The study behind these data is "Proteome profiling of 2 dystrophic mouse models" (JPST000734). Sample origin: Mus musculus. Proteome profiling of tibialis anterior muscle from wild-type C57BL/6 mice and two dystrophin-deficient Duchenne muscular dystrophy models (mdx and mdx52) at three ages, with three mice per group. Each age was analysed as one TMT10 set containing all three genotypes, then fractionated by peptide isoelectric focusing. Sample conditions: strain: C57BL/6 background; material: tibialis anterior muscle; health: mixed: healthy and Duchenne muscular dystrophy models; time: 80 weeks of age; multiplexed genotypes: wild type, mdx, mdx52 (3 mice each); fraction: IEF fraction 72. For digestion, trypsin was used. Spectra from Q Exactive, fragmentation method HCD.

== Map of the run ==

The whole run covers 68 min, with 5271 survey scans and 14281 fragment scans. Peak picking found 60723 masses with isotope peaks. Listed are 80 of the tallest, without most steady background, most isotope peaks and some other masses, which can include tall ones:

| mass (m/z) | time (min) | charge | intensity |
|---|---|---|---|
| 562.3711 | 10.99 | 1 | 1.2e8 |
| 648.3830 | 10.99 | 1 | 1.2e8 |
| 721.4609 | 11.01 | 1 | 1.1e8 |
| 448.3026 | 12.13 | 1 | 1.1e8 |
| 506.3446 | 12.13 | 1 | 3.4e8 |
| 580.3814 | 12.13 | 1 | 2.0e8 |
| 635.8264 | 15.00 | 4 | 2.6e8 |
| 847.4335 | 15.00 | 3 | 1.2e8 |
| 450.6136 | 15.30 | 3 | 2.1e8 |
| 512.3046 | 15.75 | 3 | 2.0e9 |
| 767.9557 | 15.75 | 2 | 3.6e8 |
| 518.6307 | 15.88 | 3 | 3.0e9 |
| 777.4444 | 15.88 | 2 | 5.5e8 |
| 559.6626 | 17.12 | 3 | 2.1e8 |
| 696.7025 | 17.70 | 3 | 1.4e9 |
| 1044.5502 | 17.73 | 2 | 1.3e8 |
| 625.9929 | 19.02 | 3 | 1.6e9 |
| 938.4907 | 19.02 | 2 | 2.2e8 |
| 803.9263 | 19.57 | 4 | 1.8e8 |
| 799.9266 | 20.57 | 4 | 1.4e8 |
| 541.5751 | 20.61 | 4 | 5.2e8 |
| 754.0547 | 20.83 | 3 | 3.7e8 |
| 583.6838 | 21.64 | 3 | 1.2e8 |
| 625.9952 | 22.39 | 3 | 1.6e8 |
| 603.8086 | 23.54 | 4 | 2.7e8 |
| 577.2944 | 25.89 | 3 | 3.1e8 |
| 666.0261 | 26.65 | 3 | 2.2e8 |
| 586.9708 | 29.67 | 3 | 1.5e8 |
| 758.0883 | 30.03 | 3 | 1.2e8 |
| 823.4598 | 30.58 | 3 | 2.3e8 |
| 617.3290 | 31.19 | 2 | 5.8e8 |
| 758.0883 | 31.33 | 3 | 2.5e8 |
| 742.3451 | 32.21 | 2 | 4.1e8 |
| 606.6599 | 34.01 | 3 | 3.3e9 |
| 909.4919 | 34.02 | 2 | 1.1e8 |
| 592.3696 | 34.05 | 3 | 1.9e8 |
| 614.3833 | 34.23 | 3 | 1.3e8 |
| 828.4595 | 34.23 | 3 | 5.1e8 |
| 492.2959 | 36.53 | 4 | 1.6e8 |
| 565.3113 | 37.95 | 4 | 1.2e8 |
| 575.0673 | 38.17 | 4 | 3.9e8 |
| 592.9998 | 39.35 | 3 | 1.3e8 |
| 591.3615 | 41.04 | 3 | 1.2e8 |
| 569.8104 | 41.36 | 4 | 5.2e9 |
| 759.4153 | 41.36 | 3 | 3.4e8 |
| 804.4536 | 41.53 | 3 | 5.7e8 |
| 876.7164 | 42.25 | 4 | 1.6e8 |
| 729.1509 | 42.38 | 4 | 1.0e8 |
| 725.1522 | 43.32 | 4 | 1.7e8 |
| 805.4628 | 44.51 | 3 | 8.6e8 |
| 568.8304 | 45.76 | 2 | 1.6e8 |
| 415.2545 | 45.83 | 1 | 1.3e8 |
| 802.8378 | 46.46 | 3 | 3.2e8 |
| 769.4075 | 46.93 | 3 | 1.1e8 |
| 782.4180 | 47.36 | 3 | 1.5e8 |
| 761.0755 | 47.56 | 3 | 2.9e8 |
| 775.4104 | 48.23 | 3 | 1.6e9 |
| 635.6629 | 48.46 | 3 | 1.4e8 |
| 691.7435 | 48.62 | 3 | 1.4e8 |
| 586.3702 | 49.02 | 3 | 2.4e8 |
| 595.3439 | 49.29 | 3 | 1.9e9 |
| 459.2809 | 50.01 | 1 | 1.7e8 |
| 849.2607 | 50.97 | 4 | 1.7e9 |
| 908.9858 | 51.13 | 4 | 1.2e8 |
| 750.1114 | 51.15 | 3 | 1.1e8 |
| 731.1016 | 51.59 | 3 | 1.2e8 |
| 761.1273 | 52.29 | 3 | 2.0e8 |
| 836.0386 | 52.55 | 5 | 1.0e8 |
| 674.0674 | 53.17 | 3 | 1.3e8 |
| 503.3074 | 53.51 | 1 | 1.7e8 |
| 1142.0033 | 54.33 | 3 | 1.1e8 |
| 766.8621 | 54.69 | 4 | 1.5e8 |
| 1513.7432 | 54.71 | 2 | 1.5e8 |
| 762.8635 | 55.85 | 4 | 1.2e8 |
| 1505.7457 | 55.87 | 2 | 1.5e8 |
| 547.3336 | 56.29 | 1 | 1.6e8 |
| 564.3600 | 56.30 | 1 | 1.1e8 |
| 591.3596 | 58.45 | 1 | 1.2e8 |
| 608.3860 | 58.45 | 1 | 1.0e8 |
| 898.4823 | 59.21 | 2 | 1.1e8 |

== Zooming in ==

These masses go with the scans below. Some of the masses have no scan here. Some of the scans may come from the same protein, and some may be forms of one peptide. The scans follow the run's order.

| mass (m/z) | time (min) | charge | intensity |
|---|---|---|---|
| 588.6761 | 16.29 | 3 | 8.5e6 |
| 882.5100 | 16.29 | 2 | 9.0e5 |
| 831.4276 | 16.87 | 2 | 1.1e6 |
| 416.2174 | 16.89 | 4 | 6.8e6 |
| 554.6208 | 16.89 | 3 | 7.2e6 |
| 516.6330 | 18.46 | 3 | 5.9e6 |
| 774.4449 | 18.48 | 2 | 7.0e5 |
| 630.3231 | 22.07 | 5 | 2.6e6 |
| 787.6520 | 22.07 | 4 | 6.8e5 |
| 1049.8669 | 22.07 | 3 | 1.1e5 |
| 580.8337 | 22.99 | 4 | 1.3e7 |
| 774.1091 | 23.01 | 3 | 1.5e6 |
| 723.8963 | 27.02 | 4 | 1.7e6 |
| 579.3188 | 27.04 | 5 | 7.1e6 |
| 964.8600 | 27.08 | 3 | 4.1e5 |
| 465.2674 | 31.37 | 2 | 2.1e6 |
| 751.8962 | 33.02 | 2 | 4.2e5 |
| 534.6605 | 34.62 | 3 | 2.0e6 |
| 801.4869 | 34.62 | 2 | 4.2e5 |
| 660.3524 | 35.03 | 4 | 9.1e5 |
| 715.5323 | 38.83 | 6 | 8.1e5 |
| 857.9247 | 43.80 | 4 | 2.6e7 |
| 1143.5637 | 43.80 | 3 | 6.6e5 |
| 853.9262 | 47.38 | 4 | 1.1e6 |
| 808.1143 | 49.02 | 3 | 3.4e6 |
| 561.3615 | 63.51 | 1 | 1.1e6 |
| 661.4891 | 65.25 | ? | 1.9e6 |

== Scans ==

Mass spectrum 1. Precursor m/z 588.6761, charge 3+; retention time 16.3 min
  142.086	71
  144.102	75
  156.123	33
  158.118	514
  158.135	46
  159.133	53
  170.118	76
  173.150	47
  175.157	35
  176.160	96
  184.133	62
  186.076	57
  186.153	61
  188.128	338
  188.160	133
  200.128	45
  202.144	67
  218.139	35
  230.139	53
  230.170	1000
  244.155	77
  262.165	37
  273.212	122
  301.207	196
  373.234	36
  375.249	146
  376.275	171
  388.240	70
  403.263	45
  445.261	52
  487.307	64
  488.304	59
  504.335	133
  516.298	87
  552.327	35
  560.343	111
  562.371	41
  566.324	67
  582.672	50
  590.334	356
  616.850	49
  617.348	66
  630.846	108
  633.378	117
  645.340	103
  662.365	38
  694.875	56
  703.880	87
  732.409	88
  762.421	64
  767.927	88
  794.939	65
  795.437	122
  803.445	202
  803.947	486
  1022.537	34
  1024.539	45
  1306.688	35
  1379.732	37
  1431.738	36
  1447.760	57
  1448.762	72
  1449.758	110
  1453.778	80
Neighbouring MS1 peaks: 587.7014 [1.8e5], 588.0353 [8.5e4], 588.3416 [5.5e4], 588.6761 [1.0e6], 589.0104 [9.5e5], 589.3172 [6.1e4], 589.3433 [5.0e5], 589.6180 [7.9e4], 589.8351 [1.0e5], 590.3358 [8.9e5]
What each peak is:
376.275,y1
504.335,y2
633.378,y3
762.421,y4
560.343,y5(2+)
732.409,y9(2+)
301.207,b1
388.240,b2
445.261,b3
516.298,b4
645.340,b5
566.324,b7(2+)
630.846,b8(2+)
694.875,b9(2+)
487.307,y2-17
244.155,y2-17(2+)
273.212,a1
488.304,a4
617.348,a5
582.672,parent-18(3+)
230.170,intact tag
First choice: [+229.1629]-ASGAEK[+229.1629]EEQK[+229.1629], probability 0.99

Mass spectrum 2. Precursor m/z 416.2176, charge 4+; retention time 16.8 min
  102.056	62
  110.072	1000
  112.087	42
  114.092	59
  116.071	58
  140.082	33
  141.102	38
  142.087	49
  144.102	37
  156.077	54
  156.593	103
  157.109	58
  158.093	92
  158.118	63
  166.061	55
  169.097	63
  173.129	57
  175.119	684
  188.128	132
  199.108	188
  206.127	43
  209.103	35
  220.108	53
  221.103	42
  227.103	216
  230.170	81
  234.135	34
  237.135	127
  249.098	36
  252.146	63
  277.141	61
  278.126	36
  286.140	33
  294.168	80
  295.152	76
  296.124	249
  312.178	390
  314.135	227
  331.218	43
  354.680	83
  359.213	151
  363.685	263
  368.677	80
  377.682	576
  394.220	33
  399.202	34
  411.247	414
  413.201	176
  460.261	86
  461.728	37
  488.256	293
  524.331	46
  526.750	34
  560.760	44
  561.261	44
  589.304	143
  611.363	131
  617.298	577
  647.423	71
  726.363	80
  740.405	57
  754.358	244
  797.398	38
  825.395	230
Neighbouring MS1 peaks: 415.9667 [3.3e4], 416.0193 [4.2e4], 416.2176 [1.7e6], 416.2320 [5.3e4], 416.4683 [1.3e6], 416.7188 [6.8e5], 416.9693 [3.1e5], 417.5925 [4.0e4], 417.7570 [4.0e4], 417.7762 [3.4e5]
What each peak is:
175.119,y1
312.178,y2
156.593,y2(2+)
411.247,y3
206.127,y3(2+)
524.331,y4
611.363,y5
740.405,y6
359.213,b1
488.256,b2
617.298,b3
754.358,b4
377.682,b4(2+)
825.395,b5
413.201,b5(2+)
461.728,b6(2+)
157.109,y1-18
158.093,y1-17
294.168,y2-18
295.152,y2-17
394.220,y3-17
368.677,b4-18(2+)
560.760,b8-18(2+)
331.218,a1
460.261,a2
589.304,a3
726.363,a4
797.398,a5
141.102,int(AP-28)
169.097,int(AP)
199.108,int(PE-28)
209.103,int(HA)
227.103,int(PE)
237.135,int(VH)
296.124,int(PES-18)
314.135,int(PES)
102.056,immonium E
110.072,immonium H
112.087,immonium R-17
230.170,intact tag
561.261,b8-18(2+) iso1
First choice: [+229.1629]-EEEHAPESIVHR, probability 0.99

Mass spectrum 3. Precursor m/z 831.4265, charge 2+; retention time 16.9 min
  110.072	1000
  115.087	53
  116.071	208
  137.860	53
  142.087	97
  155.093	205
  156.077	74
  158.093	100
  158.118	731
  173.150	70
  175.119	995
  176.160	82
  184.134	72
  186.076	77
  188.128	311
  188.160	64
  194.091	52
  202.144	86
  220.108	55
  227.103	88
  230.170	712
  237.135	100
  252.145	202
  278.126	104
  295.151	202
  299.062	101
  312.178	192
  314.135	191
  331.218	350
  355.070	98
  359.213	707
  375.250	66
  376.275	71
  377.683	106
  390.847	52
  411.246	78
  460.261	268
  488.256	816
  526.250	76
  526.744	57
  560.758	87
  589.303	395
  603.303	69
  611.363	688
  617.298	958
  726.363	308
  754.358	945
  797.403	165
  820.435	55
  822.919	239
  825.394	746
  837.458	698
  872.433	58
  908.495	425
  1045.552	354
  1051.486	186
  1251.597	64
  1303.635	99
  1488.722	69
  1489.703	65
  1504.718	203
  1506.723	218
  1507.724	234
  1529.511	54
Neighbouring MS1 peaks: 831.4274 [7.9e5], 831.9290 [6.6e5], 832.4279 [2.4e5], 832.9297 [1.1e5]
Same neutral mass as scan 2, at another charge and at about the same time. The peaks in common include scan 2's b2, b3, b4, b5, y1, y2, y3 and y5.
What each peak is:
175.119,y1
312.178,y2
411.246,y3
611.363,y5
837.458,y7
908.495,y8
1045.552,y9
1303.635,y11
359.213,b1
488.256,b2
617.298,b3
754.358,b4
825.394,b5
1051.486,b7
526.250,b7(2+)
1251.597,b9
158.093,y1-17
295.151,y2-17
820.435,y7-17
560.758,b8-18(2+)
331.218,a1
460.261,a2
589.303,a3
726.363,a4
797.403,a5
822.919,parent-17(2+)
227.103,int(PE)
237.135,int(VH)
314.135,int(PES)
110.072,immonium H
230.170,intact tag
First choice: [+229.1629]-EEEHAPESIVHR, probability 0.99

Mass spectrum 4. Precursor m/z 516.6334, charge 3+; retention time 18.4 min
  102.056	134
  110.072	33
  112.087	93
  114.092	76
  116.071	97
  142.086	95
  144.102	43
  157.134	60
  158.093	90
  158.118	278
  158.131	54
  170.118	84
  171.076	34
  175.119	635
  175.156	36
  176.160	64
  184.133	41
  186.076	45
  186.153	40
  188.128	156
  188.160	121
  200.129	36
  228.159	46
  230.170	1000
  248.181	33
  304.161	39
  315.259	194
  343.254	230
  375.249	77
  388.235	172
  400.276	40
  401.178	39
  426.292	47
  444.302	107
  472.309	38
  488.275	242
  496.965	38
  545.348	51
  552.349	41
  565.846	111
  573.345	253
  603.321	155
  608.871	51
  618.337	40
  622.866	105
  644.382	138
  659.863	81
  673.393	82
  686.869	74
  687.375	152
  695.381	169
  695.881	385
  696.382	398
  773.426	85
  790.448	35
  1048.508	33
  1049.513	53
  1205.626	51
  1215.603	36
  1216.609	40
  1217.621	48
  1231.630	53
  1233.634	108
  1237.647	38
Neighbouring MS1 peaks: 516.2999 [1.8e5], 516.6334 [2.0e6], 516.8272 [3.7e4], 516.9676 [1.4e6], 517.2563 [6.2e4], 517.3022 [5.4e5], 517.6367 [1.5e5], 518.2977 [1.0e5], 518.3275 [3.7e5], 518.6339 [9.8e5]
What each peak is:
175.119,y1
304.161,y2
388.235,y4(2+)
488.275,y6(2+)
1205.626,y8
603.321,y8(2+)
343.254,b1
444.302,b2
573.345,b3
644.382,b4
773.426,b5
565.846,b6(2+)
622.866,b7(2+)
158.093,y1-17
401.178,y3-17
426.292,b2-18
315.259,a1
545.348,a3
102.056,immonium E
112.087,immonium R-17
230.170,intact tag
First choice: [+229.1629]-ITEAEK[+229.1629]NER, probability 0.99

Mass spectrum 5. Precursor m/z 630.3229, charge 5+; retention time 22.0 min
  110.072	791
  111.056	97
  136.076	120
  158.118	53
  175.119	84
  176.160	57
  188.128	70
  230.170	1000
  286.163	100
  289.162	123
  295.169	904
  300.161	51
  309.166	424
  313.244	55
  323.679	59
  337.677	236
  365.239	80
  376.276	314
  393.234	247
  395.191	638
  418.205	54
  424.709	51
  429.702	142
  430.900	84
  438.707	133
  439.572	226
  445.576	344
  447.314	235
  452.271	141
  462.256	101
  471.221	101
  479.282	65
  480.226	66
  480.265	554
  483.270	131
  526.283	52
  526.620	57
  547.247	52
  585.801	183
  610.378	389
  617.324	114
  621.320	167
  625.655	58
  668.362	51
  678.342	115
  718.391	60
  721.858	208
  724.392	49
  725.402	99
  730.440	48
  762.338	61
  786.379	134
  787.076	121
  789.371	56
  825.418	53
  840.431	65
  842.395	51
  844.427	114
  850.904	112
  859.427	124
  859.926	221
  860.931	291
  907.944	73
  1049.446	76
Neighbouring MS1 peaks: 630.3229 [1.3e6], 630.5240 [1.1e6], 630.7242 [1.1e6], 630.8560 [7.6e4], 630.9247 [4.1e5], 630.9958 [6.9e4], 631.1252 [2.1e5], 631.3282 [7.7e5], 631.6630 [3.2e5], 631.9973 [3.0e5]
What each peak is:
376.276,y1
447.314,y2
610.378,y3
725.402,y4
840.431,y5
585.801,y8(2+)
621.320,y9(2+)
678.342,y10(2+)
721.858,y11(2+)
786.379,y12(2+)
850.904,y13(2+)
787.076,y17(3+)
825.418,y18(3+)
844.427,y19(3+)
393.234,b1
480.265,b2
617.324,b3
309.166,b3(2+)
337.677,b4(2+)
789.371,b5
395.191,b5(2+)
438.707,b6(2+)
445.576,b8(3+)
483.270,b9(3+)
526.283,b10(3+)
842.395,y13-17(2+)
462.256,b2-18
300.161,b3-18(2+)
429.702,b6-18(2+)
480.226,b7-18(2+)
365.239,a1
452.271,a2
110.072,immonium H
136.076,immonium Y
230.170,intact tag
526.620,b10(3+) iso1
First choice: [+229.1629]-YSHGDSTK[+229.1629]LEESNASSRDDYAK[+229.1629], probability 0.99

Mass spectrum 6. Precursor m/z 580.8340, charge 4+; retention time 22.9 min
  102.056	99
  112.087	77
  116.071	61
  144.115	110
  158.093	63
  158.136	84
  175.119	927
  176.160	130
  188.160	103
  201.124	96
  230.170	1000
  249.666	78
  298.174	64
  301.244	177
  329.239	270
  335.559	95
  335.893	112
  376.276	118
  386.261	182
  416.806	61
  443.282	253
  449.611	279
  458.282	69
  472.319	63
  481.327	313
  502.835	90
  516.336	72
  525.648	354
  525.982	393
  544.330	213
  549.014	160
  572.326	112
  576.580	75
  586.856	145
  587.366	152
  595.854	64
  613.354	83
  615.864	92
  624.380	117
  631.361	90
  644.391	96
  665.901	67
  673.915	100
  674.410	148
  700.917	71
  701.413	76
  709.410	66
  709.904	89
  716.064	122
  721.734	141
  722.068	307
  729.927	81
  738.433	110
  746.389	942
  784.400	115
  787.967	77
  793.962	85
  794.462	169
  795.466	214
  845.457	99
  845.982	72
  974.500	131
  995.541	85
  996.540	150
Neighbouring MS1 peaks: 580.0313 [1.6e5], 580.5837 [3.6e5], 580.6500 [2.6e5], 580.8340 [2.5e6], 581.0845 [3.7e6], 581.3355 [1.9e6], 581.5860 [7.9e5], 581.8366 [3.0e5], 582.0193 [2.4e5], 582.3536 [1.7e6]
What each peak is:
175.119,y1
502.835,y4(2+)
335.559,y4(3+)
624.380,y6(2+)
673.915,y7(2+)
449.611,y7(3+)
738.433,y8(2+)
787.967,y9(2+)
525.648,y9(3+)
996.540,y14(2+)
329.239,b1
386.261,b2
443.282,b3
544.330,b4
631.361,b5
746.389,b6
845.457,b7
974.500,b8
158.093,y1-17
615.864,y6-17(2+)
729.927,y8-17(2+)
613.354,b5-18
301.244,a1
516.336,a4
576.580,parent-17(4+)
102.056,immonium E
112.087,immonium R-17
230.170,intact tag
335.893,y4(3+) iso1
525.982,y9(3+) iso1
674.410,y7(2+) iso1
First choice: [+229.1629]-VGGTSDVEVNEK[+229.1629]K[+229.1629]DR, probability 0.99

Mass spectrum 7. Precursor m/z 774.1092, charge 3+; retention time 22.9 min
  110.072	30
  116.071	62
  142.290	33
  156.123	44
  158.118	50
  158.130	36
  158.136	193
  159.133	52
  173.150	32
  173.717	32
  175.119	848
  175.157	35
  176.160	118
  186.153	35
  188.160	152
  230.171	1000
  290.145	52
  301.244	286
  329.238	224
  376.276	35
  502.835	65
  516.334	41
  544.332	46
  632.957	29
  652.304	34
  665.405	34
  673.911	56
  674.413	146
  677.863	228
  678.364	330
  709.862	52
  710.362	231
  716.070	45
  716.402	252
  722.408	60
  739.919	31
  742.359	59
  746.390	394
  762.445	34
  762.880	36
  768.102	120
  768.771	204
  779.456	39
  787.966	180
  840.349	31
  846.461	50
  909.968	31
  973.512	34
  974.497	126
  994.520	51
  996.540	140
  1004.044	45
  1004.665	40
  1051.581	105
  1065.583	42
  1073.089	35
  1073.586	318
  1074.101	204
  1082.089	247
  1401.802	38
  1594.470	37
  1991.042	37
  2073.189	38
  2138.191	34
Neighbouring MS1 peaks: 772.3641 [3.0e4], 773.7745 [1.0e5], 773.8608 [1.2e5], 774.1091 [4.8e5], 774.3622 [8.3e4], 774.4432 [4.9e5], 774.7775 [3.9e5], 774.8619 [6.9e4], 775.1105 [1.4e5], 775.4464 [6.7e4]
The same neutral mass as scan 6, in a different charge state and at about the same time. Shared peaks include scan 6's b4, b6, b8, y1, y4(2+), y7(2+), y9(2+) and y14(2+).
What each peak is:
175.119,y1
290.145,y2
1004.665,y4
502.835,y4(2+)
673.911,y7(2+)
787.966,y9(2+)
996.540,y14(2+)
329.238,b1
544.332,b4
746.390,b6
974.497,b8
665.405,y7-17(2+)
779.456,y9-17(2+)
301.244,a1
516.334,a4
768.102,parent-18(3+)
230.171,intact tag
First choice: [+229.1629]-VGGTSDVEVNEK[+229.1629]K[+229.1629]DR, probability 0.99

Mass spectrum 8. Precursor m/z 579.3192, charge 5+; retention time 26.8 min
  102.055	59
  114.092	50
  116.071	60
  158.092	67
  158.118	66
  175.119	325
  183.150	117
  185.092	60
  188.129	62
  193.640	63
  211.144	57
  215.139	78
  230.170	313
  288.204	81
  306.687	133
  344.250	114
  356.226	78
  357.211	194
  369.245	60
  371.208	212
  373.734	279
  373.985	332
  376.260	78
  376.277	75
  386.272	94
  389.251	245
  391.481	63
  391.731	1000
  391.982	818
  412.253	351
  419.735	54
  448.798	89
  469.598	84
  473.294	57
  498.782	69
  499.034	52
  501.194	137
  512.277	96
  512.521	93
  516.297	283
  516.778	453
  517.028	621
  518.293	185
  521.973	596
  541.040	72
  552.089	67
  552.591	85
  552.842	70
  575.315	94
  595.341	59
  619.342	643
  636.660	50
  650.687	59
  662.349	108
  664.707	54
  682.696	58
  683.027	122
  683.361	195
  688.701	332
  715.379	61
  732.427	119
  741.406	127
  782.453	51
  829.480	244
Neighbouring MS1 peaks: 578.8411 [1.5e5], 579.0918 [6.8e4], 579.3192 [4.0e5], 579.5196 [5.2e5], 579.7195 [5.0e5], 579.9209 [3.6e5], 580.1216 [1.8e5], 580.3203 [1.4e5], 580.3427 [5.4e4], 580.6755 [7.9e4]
What each peak is:
175.119,y1
288.204,y2
389.251,y3
518.293,y4
619.342,y5
732.427,y6
829.480,y7
386.272,b1
193.640,b1(2+)
306.687,b3(2+)
741.406,b4
371.208,b4(2+)
419.735,b5(2+)
782.453,b9(2+)
521.973,b9(3+)
688.701,b14(3+)
158.092,y1-17
595.341,b3-17
501.194,int(PSSND)
102.055,immonium E
230.170,intact tag
First choice: [+229.1629]-RPEEPPRK[+229.1629]DPSSNDPLTETIR, probability 0.99

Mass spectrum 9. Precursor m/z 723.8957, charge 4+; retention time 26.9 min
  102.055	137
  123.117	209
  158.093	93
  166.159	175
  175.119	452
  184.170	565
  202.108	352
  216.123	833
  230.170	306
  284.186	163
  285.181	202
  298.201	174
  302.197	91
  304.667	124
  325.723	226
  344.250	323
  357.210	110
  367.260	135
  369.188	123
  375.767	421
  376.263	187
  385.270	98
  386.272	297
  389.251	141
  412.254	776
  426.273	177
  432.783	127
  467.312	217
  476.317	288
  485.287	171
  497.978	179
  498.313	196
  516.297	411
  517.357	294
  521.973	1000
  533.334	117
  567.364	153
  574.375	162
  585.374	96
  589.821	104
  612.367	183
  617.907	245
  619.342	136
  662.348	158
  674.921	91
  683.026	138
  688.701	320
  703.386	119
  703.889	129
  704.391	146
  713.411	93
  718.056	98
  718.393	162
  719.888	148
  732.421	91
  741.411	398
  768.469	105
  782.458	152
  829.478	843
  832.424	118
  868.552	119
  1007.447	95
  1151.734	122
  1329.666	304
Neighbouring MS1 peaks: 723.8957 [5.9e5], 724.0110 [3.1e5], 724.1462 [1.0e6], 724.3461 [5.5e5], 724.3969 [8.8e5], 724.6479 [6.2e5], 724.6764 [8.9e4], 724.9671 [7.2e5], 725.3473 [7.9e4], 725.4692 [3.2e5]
Same neutral mass as scan 8, at another charge and at about the same time. Shared peaks include that scan's b9(2+), b9(3+), b14(3+), y1, y3, y5, y6 and y7.
What each peak is:
175.119,y1
389.251,y3
619.342,y5
732.421,y6
829.478,y7
1329.666,y12
718.056,y17(3+)
386.272,b1
612.367,b3
741.411,b4
782.458,b9(2+)
521.973,b9(3+)
688.701,b14(3+)
158.093,y1-17
713.411,a4
102.055,immonium E
230.170,intact tag
718.393,y17(3+) iso1
First choice: [+229.1629]-RPEEPPRK[+229.1629]DPSSNDPLTETIR, probability 0.90

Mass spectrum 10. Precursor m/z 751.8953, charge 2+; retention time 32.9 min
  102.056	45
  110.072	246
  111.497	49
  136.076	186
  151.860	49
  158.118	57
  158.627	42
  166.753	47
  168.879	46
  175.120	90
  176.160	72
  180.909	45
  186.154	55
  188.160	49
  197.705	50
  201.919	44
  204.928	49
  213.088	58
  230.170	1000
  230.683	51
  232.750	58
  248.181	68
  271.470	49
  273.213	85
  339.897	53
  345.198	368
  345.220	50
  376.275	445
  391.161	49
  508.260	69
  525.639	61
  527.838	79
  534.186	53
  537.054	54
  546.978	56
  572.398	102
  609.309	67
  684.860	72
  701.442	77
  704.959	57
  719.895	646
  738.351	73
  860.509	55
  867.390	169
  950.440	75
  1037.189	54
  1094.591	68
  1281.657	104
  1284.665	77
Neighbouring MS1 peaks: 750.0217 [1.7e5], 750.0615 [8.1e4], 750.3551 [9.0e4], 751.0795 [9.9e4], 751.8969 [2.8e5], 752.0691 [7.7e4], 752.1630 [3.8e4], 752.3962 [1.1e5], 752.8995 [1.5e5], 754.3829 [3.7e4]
What each peak is:
376.275,y1
345.198,b1
508.260,b2
609.309,b3
738.351,b4
867.390,b5
572.398,y3-64
701.442,y4-64
1094.591,y7-64
719.895,parent-64(2+)
102.056,immonium E
136.076,immonium Y
230.170,intact tag
First choice: [+229.1629]-DYTEEM[+15.9949]LK[+229.1629], probability 0.99

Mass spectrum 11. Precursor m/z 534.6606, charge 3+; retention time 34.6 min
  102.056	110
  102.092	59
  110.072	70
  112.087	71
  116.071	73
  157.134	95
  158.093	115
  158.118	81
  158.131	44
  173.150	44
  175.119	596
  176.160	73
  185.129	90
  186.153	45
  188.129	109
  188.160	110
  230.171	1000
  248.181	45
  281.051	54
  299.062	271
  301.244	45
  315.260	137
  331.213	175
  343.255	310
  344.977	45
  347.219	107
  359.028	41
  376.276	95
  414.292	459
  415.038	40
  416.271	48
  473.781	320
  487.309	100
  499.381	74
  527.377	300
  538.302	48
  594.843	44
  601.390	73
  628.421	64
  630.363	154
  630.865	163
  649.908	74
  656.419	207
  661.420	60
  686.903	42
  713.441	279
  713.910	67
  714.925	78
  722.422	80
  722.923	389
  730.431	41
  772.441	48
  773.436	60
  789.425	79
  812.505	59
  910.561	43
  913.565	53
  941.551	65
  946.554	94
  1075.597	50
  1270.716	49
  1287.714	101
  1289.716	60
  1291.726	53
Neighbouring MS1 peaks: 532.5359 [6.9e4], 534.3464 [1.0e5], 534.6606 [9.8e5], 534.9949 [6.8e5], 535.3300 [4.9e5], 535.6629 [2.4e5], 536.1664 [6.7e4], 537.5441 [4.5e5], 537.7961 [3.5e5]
What each peak is:
175.119,y1
661.420,y3
331.213,y3(2+)
946.554,y6
473.781,y6(2+)
1075.597,y7
538.302,y7(2+)
594.843,y8(2+)
630.363,y9(2+)
343.255,b1
414.292,b2
527.377,b3
656.419,b4
713.441,b5
812.505,b6
941.551,b7
649.908,b8(2+)
158.093,y1-17
773.436,y4-17
315.260,a1
499.381,a3
628.421,a4
157.134,int(AL-28)
185.129,int(AL)
487.309,int(EK[+229.1629])
102.056,immonium E
112.087,immonium R-17
230.171,intact tag
630.865,y9(2+) iso1
First choice: [+229.1629]-LALEGVEK[+229.1629]ER, probability 0.99

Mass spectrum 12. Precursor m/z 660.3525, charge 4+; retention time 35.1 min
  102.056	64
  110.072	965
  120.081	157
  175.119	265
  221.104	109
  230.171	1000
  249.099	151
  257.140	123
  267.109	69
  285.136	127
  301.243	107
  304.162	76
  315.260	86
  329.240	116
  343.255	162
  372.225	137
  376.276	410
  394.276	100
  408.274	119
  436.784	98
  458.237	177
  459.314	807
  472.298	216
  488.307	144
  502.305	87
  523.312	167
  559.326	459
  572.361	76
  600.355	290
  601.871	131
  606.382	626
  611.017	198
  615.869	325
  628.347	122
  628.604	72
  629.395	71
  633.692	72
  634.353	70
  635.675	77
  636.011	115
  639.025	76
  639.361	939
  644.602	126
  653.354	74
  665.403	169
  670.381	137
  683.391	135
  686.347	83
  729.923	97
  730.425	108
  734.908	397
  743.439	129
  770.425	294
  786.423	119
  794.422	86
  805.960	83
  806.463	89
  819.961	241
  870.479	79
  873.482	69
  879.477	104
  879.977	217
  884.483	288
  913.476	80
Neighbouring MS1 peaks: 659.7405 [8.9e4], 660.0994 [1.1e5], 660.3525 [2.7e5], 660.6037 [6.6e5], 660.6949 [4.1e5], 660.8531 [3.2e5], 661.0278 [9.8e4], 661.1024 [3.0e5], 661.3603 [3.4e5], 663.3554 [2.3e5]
What each peak is:
376.276,y1
523.312,y2
670.381,y3
343.255,b1
472.298,b2
600.355,b3
459.314,y2-64
606.382,y3-64
653.354,y3-17
743.439,y4-64
683.391,b4-64
315.260,a1
572.361,a3
786.423,int(PSK[+229.1629]ED)
102.056,immonium E
110.072,immonium H
120.081,immonium F
230.171,intact tag
First choice: [+229.1629]-LEQM[+15.9949]PSK[+229.1629]EDAVEHFM[+15.9949]K[+229.1629], probability 0.90

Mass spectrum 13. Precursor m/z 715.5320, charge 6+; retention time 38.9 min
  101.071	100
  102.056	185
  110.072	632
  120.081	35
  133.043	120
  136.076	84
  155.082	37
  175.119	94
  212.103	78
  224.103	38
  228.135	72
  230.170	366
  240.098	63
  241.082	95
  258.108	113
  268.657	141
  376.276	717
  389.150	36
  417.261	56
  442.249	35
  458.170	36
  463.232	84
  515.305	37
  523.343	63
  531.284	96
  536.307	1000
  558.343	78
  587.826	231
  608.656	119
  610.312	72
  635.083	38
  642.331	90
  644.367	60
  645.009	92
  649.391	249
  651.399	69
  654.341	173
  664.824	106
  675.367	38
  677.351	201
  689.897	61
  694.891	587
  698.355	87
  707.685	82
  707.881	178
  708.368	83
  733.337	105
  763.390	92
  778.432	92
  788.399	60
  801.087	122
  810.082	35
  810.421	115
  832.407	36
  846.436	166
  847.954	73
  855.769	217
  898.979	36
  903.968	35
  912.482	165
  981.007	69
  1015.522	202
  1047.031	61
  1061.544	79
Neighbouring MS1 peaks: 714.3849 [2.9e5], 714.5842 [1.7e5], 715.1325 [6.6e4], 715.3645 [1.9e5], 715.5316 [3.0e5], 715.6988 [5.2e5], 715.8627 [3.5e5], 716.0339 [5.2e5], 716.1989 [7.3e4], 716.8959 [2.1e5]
What each peak is:
376.276,y1
536.307,y2
268.657,y2(2+)
649.391,y3
778.432,y4
847.954,b10(2+)
912.482,b11(2+)
608.656,b11(3+)
981.007,b12(2+)
654.341,b12(3+)
707.685,b13(3+)
810.082,b16(3+)
855.769,b17(3+)
903.968,b11-17(2+)
228.135,int(VQ)
240.098,int(QE-18)
258.108,int(QE)
389.150,int(P[+15.9949]GSM)
558.343,int(PPLHI)
101.071,immonium Q
102.056,immonium E
110.072,immonium H
133.043,immonium C(cam)
136.076,immonium Y
230.170,intact tag
810.421,b16(3+) iso1
First choice: [+229.1629]-RESEK[+229.1629]ENYLSEHC[+57.0215]PPLHIP[+15.9949]GSMSEVQELC[+57.0215]K[+229.1629] as its M+1 isotope, probability 0.50 or [+229.1629]-RESEK[+229.1629]ENYLSEHC[+57.0215]PPLHIPGSM[+15.9949]SEVQELC[+57.0215]K[+229.1629] as its M+1 isotope, probability 0.30 or something unlisted, probability 0.20
The peaks do not settle the modification site.

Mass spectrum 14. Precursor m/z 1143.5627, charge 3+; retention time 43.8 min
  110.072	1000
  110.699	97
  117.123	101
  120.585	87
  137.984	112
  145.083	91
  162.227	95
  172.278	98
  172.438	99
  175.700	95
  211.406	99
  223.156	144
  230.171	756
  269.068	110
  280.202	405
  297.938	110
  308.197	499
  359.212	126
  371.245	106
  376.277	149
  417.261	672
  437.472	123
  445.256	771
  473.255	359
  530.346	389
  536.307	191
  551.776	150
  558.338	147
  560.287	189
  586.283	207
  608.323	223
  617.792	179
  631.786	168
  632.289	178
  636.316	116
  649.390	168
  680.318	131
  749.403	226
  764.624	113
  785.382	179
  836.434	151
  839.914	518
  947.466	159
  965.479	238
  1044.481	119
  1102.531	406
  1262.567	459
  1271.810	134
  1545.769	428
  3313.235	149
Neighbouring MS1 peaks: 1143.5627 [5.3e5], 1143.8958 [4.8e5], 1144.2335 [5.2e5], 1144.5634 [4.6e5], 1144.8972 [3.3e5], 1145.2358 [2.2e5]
What each peak is:
376.277,y1
536.307,y2
649.390,y3
359.212,b1
473.255,b2
636.316,b3
749.403,b4
836.434,b5
965.479,b6
1102.531,b7
551.776,b7(2+)
1262.567,b8
631.786,b8(2+)
680.318,b9(2+)
785.382,b11(2+)
1545.769,y12-64
947.466,b6-18
445.256,a2
608.323,a3
308.197,int(PPL)
558.338,int(PPLHI)
110.072,immonium H
230.171,intact tag
632.289,b8(2+) iso1
First choice: [+229.1629]-ENYLSEHC[+57.0215]PPLHIPGSM[+15.9949]SEVQELC[+57.0215]K[+229.1629], probability 0.98

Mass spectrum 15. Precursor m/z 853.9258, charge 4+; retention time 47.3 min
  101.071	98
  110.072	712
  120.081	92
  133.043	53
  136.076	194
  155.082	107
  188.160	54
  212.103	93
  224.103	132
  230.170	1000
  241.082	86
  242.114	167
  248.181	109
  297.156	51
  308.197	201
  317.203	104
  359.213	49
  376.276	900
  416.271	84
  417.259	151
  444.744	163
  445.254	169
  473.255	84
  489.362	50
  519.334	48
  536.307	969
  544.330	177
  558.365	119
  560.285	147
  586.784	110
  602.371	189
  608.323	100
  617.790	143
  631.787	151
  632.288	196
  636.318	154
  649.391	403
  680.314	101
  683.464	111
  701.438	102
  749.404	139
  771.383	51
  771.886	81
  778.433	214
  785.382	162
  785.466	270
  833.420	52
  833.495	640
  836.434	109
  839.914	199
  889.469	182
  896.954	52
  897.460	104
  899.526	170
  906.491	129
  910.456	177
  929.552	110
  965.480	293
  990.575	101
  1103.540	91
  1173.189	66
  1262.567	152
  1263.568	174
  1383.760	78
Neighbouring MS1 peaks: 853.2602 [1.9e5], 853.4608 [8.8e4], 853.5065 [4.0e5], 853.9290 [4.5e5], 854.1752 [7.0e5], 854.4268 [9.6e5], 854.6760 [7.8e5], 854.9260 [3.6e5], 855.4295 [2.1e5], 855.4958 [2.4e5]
Against scan 14, the neutral mass is about 15.99 Da lighter. The peaks in common include that scan's b6, b8, b8(2+), b9(2+), b11(2+), y1, y2 and y3.
What each peak is:
376.276,y1
536.307,y2
649.391,y3
778.433,y4
906.491,y5
359.213,b1
473.255,b2
636.318,b3
749.404,b4
836.434,b5
965.480,b6
1262.567,b8
631.787,b8(2+)
680.314,b9(2+)
785.382,b11(2+)
910.456,b13(2+)
889.469,y5-17
444.744,y5-18(2+)
608.323,a3
155.082,int(PG)
224.103,int(PGS-18)
242.114,int(PGS)
308.197,int(PPL)
445.254,int(PPLH)
101.071,immonium Q
110.072,immonium H
133.043,immonium C(cam)
136.076,immonium Y
230.170,intact tag
632.288,b8(2+) iso1
1263.568,b8 iso1
First choice: [+229.1629]-ENYLSEHC[+57.0215]PPLHIPGSMSEVQELC[+57.0215]K[+229.1629], probability 0.99

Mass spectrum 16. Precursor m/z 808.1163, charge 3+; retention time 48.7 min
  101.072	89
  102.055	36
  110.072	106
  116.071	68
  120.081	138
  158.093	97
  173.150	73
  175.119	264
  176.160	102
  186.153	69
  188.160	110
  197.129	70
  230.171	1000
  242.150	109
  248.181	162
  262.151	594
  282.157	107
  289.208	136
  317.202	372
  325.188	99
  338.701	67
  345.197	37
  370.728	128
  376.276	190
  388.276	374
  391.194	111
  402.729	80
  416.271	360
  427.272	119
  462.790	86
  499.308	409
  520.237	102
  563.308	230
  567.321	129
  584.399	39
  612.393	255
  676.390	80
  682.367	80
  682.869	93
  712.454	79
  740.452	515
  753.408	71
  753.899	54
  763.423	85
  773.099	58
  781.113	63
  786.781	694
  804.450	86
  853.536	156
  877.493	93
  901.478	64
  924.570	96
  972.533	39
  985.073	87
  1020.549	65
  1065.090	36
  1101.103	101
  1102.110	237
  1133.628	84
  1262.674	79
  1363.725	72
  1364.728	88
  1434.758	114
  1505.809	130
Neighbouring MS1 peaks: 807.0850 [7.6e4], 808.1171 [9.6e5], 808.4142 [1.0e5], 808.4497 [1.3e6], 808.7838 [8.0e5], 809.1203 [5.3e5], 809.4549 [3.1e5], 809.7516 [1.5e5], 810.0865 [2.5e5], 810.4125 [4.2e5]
What each peak is:
175.119,y1
262.151,y2
391.194,y3
520.237,y4
877.493,y5
1020.549,y6
1133.628,y7
567.321,y7(2+)
1262.674,y8
1363.725,y9
682.367,y9(2+)
1434.758,y10
1505.809,y11
753.408,y11(2+)
317.202,b1
416.271,b2
563.308,b3
676.390,b4
804.450,b5
158.093,y1-17
499.308,b3-64
612.393,b4-64
740.452,b5-64
853.536,b6-64
924.570,b7-64
289.208,a1
388.276,a2
786.781,parent-64(3+)
101.072,immonium Q
102.055,immonium E
230.171,intact tag
682.869,y9(2+) iso1
1364.728,y9 iso1
First choice: [+229.1629]-SVM[+15.9949]LQIAATELE[+14.0157]K[+229.1629]EESR, probability 0.90

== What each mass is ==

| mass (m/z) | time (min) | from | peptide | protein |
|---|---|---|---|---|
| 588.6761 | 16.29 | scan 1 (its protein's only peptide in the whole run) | [+229.1629]-ASGAEK[+229.1629]EEQK[+229.1629] | Gimap4 (rests on one peptide) |
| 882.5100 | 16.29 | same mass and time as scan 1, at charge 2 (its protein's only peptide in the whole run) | [+229.1629]-ASGAEK[+229.1629]EEQK[+229.1629] | Gimap4 (rests on one peptide) |
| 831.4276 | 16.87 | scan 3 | [+229.1629]-EEEHAPESIVHR | Cmya5 |
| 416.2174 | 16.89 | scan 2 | [+229.1629]-EEEHAPESIVHR | Cmya5 |
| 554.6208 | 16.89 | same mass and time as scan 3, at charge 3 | [+229.1629]-EEEHAPESIVHR | Cmya5 |
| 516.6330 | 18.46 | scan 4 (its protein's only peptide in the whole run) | [+229.1629]-ITEAEK[+229.1629]NER | Ezr (rests on one peptide) |
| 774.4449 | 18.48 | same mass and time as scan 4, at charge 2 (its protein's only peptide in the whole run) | [+229.1629]-ITEAEK[+229.1629]NER | Ezr (rests on one peptide) |
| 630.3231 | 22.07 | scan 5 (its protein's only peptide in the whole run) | [+229.1629]-YSHGDSTK[+229.1629]LEESNASSRDDYAK[+229.1629] | Ppp1r3a (rests on one peptide) |
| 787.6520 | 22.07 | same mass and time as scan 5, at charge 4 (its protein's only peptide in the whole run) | [+229.1629]-YSHGDSTK[+229.1629]LEESNASSRDDYAK[+229.1629] | Ppp1r3a (rests on one peptide) |
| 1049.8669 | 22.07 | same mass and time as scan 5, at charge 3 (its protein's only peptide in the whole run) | [+229.1629]-YSHGDSTK[+229.1629]LEESNASSRDDYAK[+229.1629] | Ppp1r3a (rests on one peptide) |
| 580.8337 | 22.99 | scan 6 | [+229.1629]-VGGTSDVEVNEK[+229.1629]K[+229.1629]DR | Hspd1 |
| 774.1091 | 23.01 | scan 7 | [+229.1629]-VGGTSDVEVNEK[+229.1629]K[+229.1629]DR | Hspd1 |
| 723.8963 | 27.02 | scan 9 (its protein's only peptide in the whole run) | [+229.1629]-RPEEPPRK[+229.1629]DPSSNDPLTETIR | Mug1 (rests on one peptide) |
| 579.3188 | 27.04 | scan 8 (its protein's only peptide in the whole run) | [+229.1629]-RPEEPPRK[+229.1629]DPSSNDPLTETIR | Mug1 (rests on one peptide) |
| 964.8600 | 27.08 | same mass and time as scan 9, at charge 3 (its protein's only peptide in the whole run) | [+229.1629]-RPEEPPRK[+229.1629]DPSSNDPLTETIR | Mug1 (rests on one peptide) |
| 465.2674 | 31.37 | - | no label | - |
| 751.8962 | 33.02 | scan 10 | [+229.1629]-DYTEEM[+15.9949]LK[+229.1629] | a variant or close relative of Cmya5 |
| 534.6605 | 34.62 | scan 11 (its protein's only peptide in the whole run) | [+229.1629]-LALEGVEK[+229.1629]ER | Mapre2 (rests on one peptide) |
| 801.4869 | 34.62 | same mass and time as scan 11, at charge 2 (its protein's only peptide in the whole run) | [+229.1629]-LALEGVEK[+229.1629]ER | Mapre2 (rests on one peptide) |
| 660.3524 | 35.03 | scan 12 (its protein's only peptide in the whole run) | [+229.1629]-LEQM[+15.9949]PSK[+229.1629]EDAVEHFM[+15.9949]K[+229.1629] | Parp1 (rests on one peptide) |
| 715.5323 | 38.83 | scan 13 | [+229.1629]-RESEK[+229.1629]ENYLSEHC[+57.0215]PPLHIP[+15.9949]GSMSEVQELC[+57.0215]K[+229.1629] as its M+1 isotope (uncertain) | Tnni2, if the peptide is right |
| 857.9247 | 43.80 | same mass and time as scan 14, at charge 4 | [+229.1629]-ENYLSEHC[+57.0215]PPLHIPGSM[+15.9949]SEVQELC[+57.0215]K[+229.1629] | Tnni2 |
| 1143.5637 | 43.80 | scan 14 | [+229.1629]-ENYLSEHC[+57.0215]PPLHIPGSM[+15.9949]SEVQELC[+57.0215]K[+229.1629] | Tnni2 |
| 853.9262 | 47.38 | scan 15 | [+229.1629]-ENYLSEHC[+57.0215]PPLHIPGSMSEVQELC[+57.0215]K[+229.1629] | Tnni2 |
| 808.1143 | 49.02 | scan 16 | [+229.1629]-SVM[+15.9949]LQIAATELE[+14.0157]K[+229.1629]EESR | Tnni2 |
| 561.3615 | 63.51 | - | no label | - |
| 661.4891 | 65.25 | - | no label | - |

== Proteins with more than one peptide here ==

- Scans 2, 3 and 10: 2 peptides of Cardiomyopathy-associated protein 5 (Cmya5, Q70KF4) or of its close relatives.
- Scans 14, 15 and 16: 2 peptides of Troponin I, fast skeletal muscle (Tnni2, P13412). These scans cover residues 20-36 and 42-66 of its 182 residues. Scan 13 may belong here too.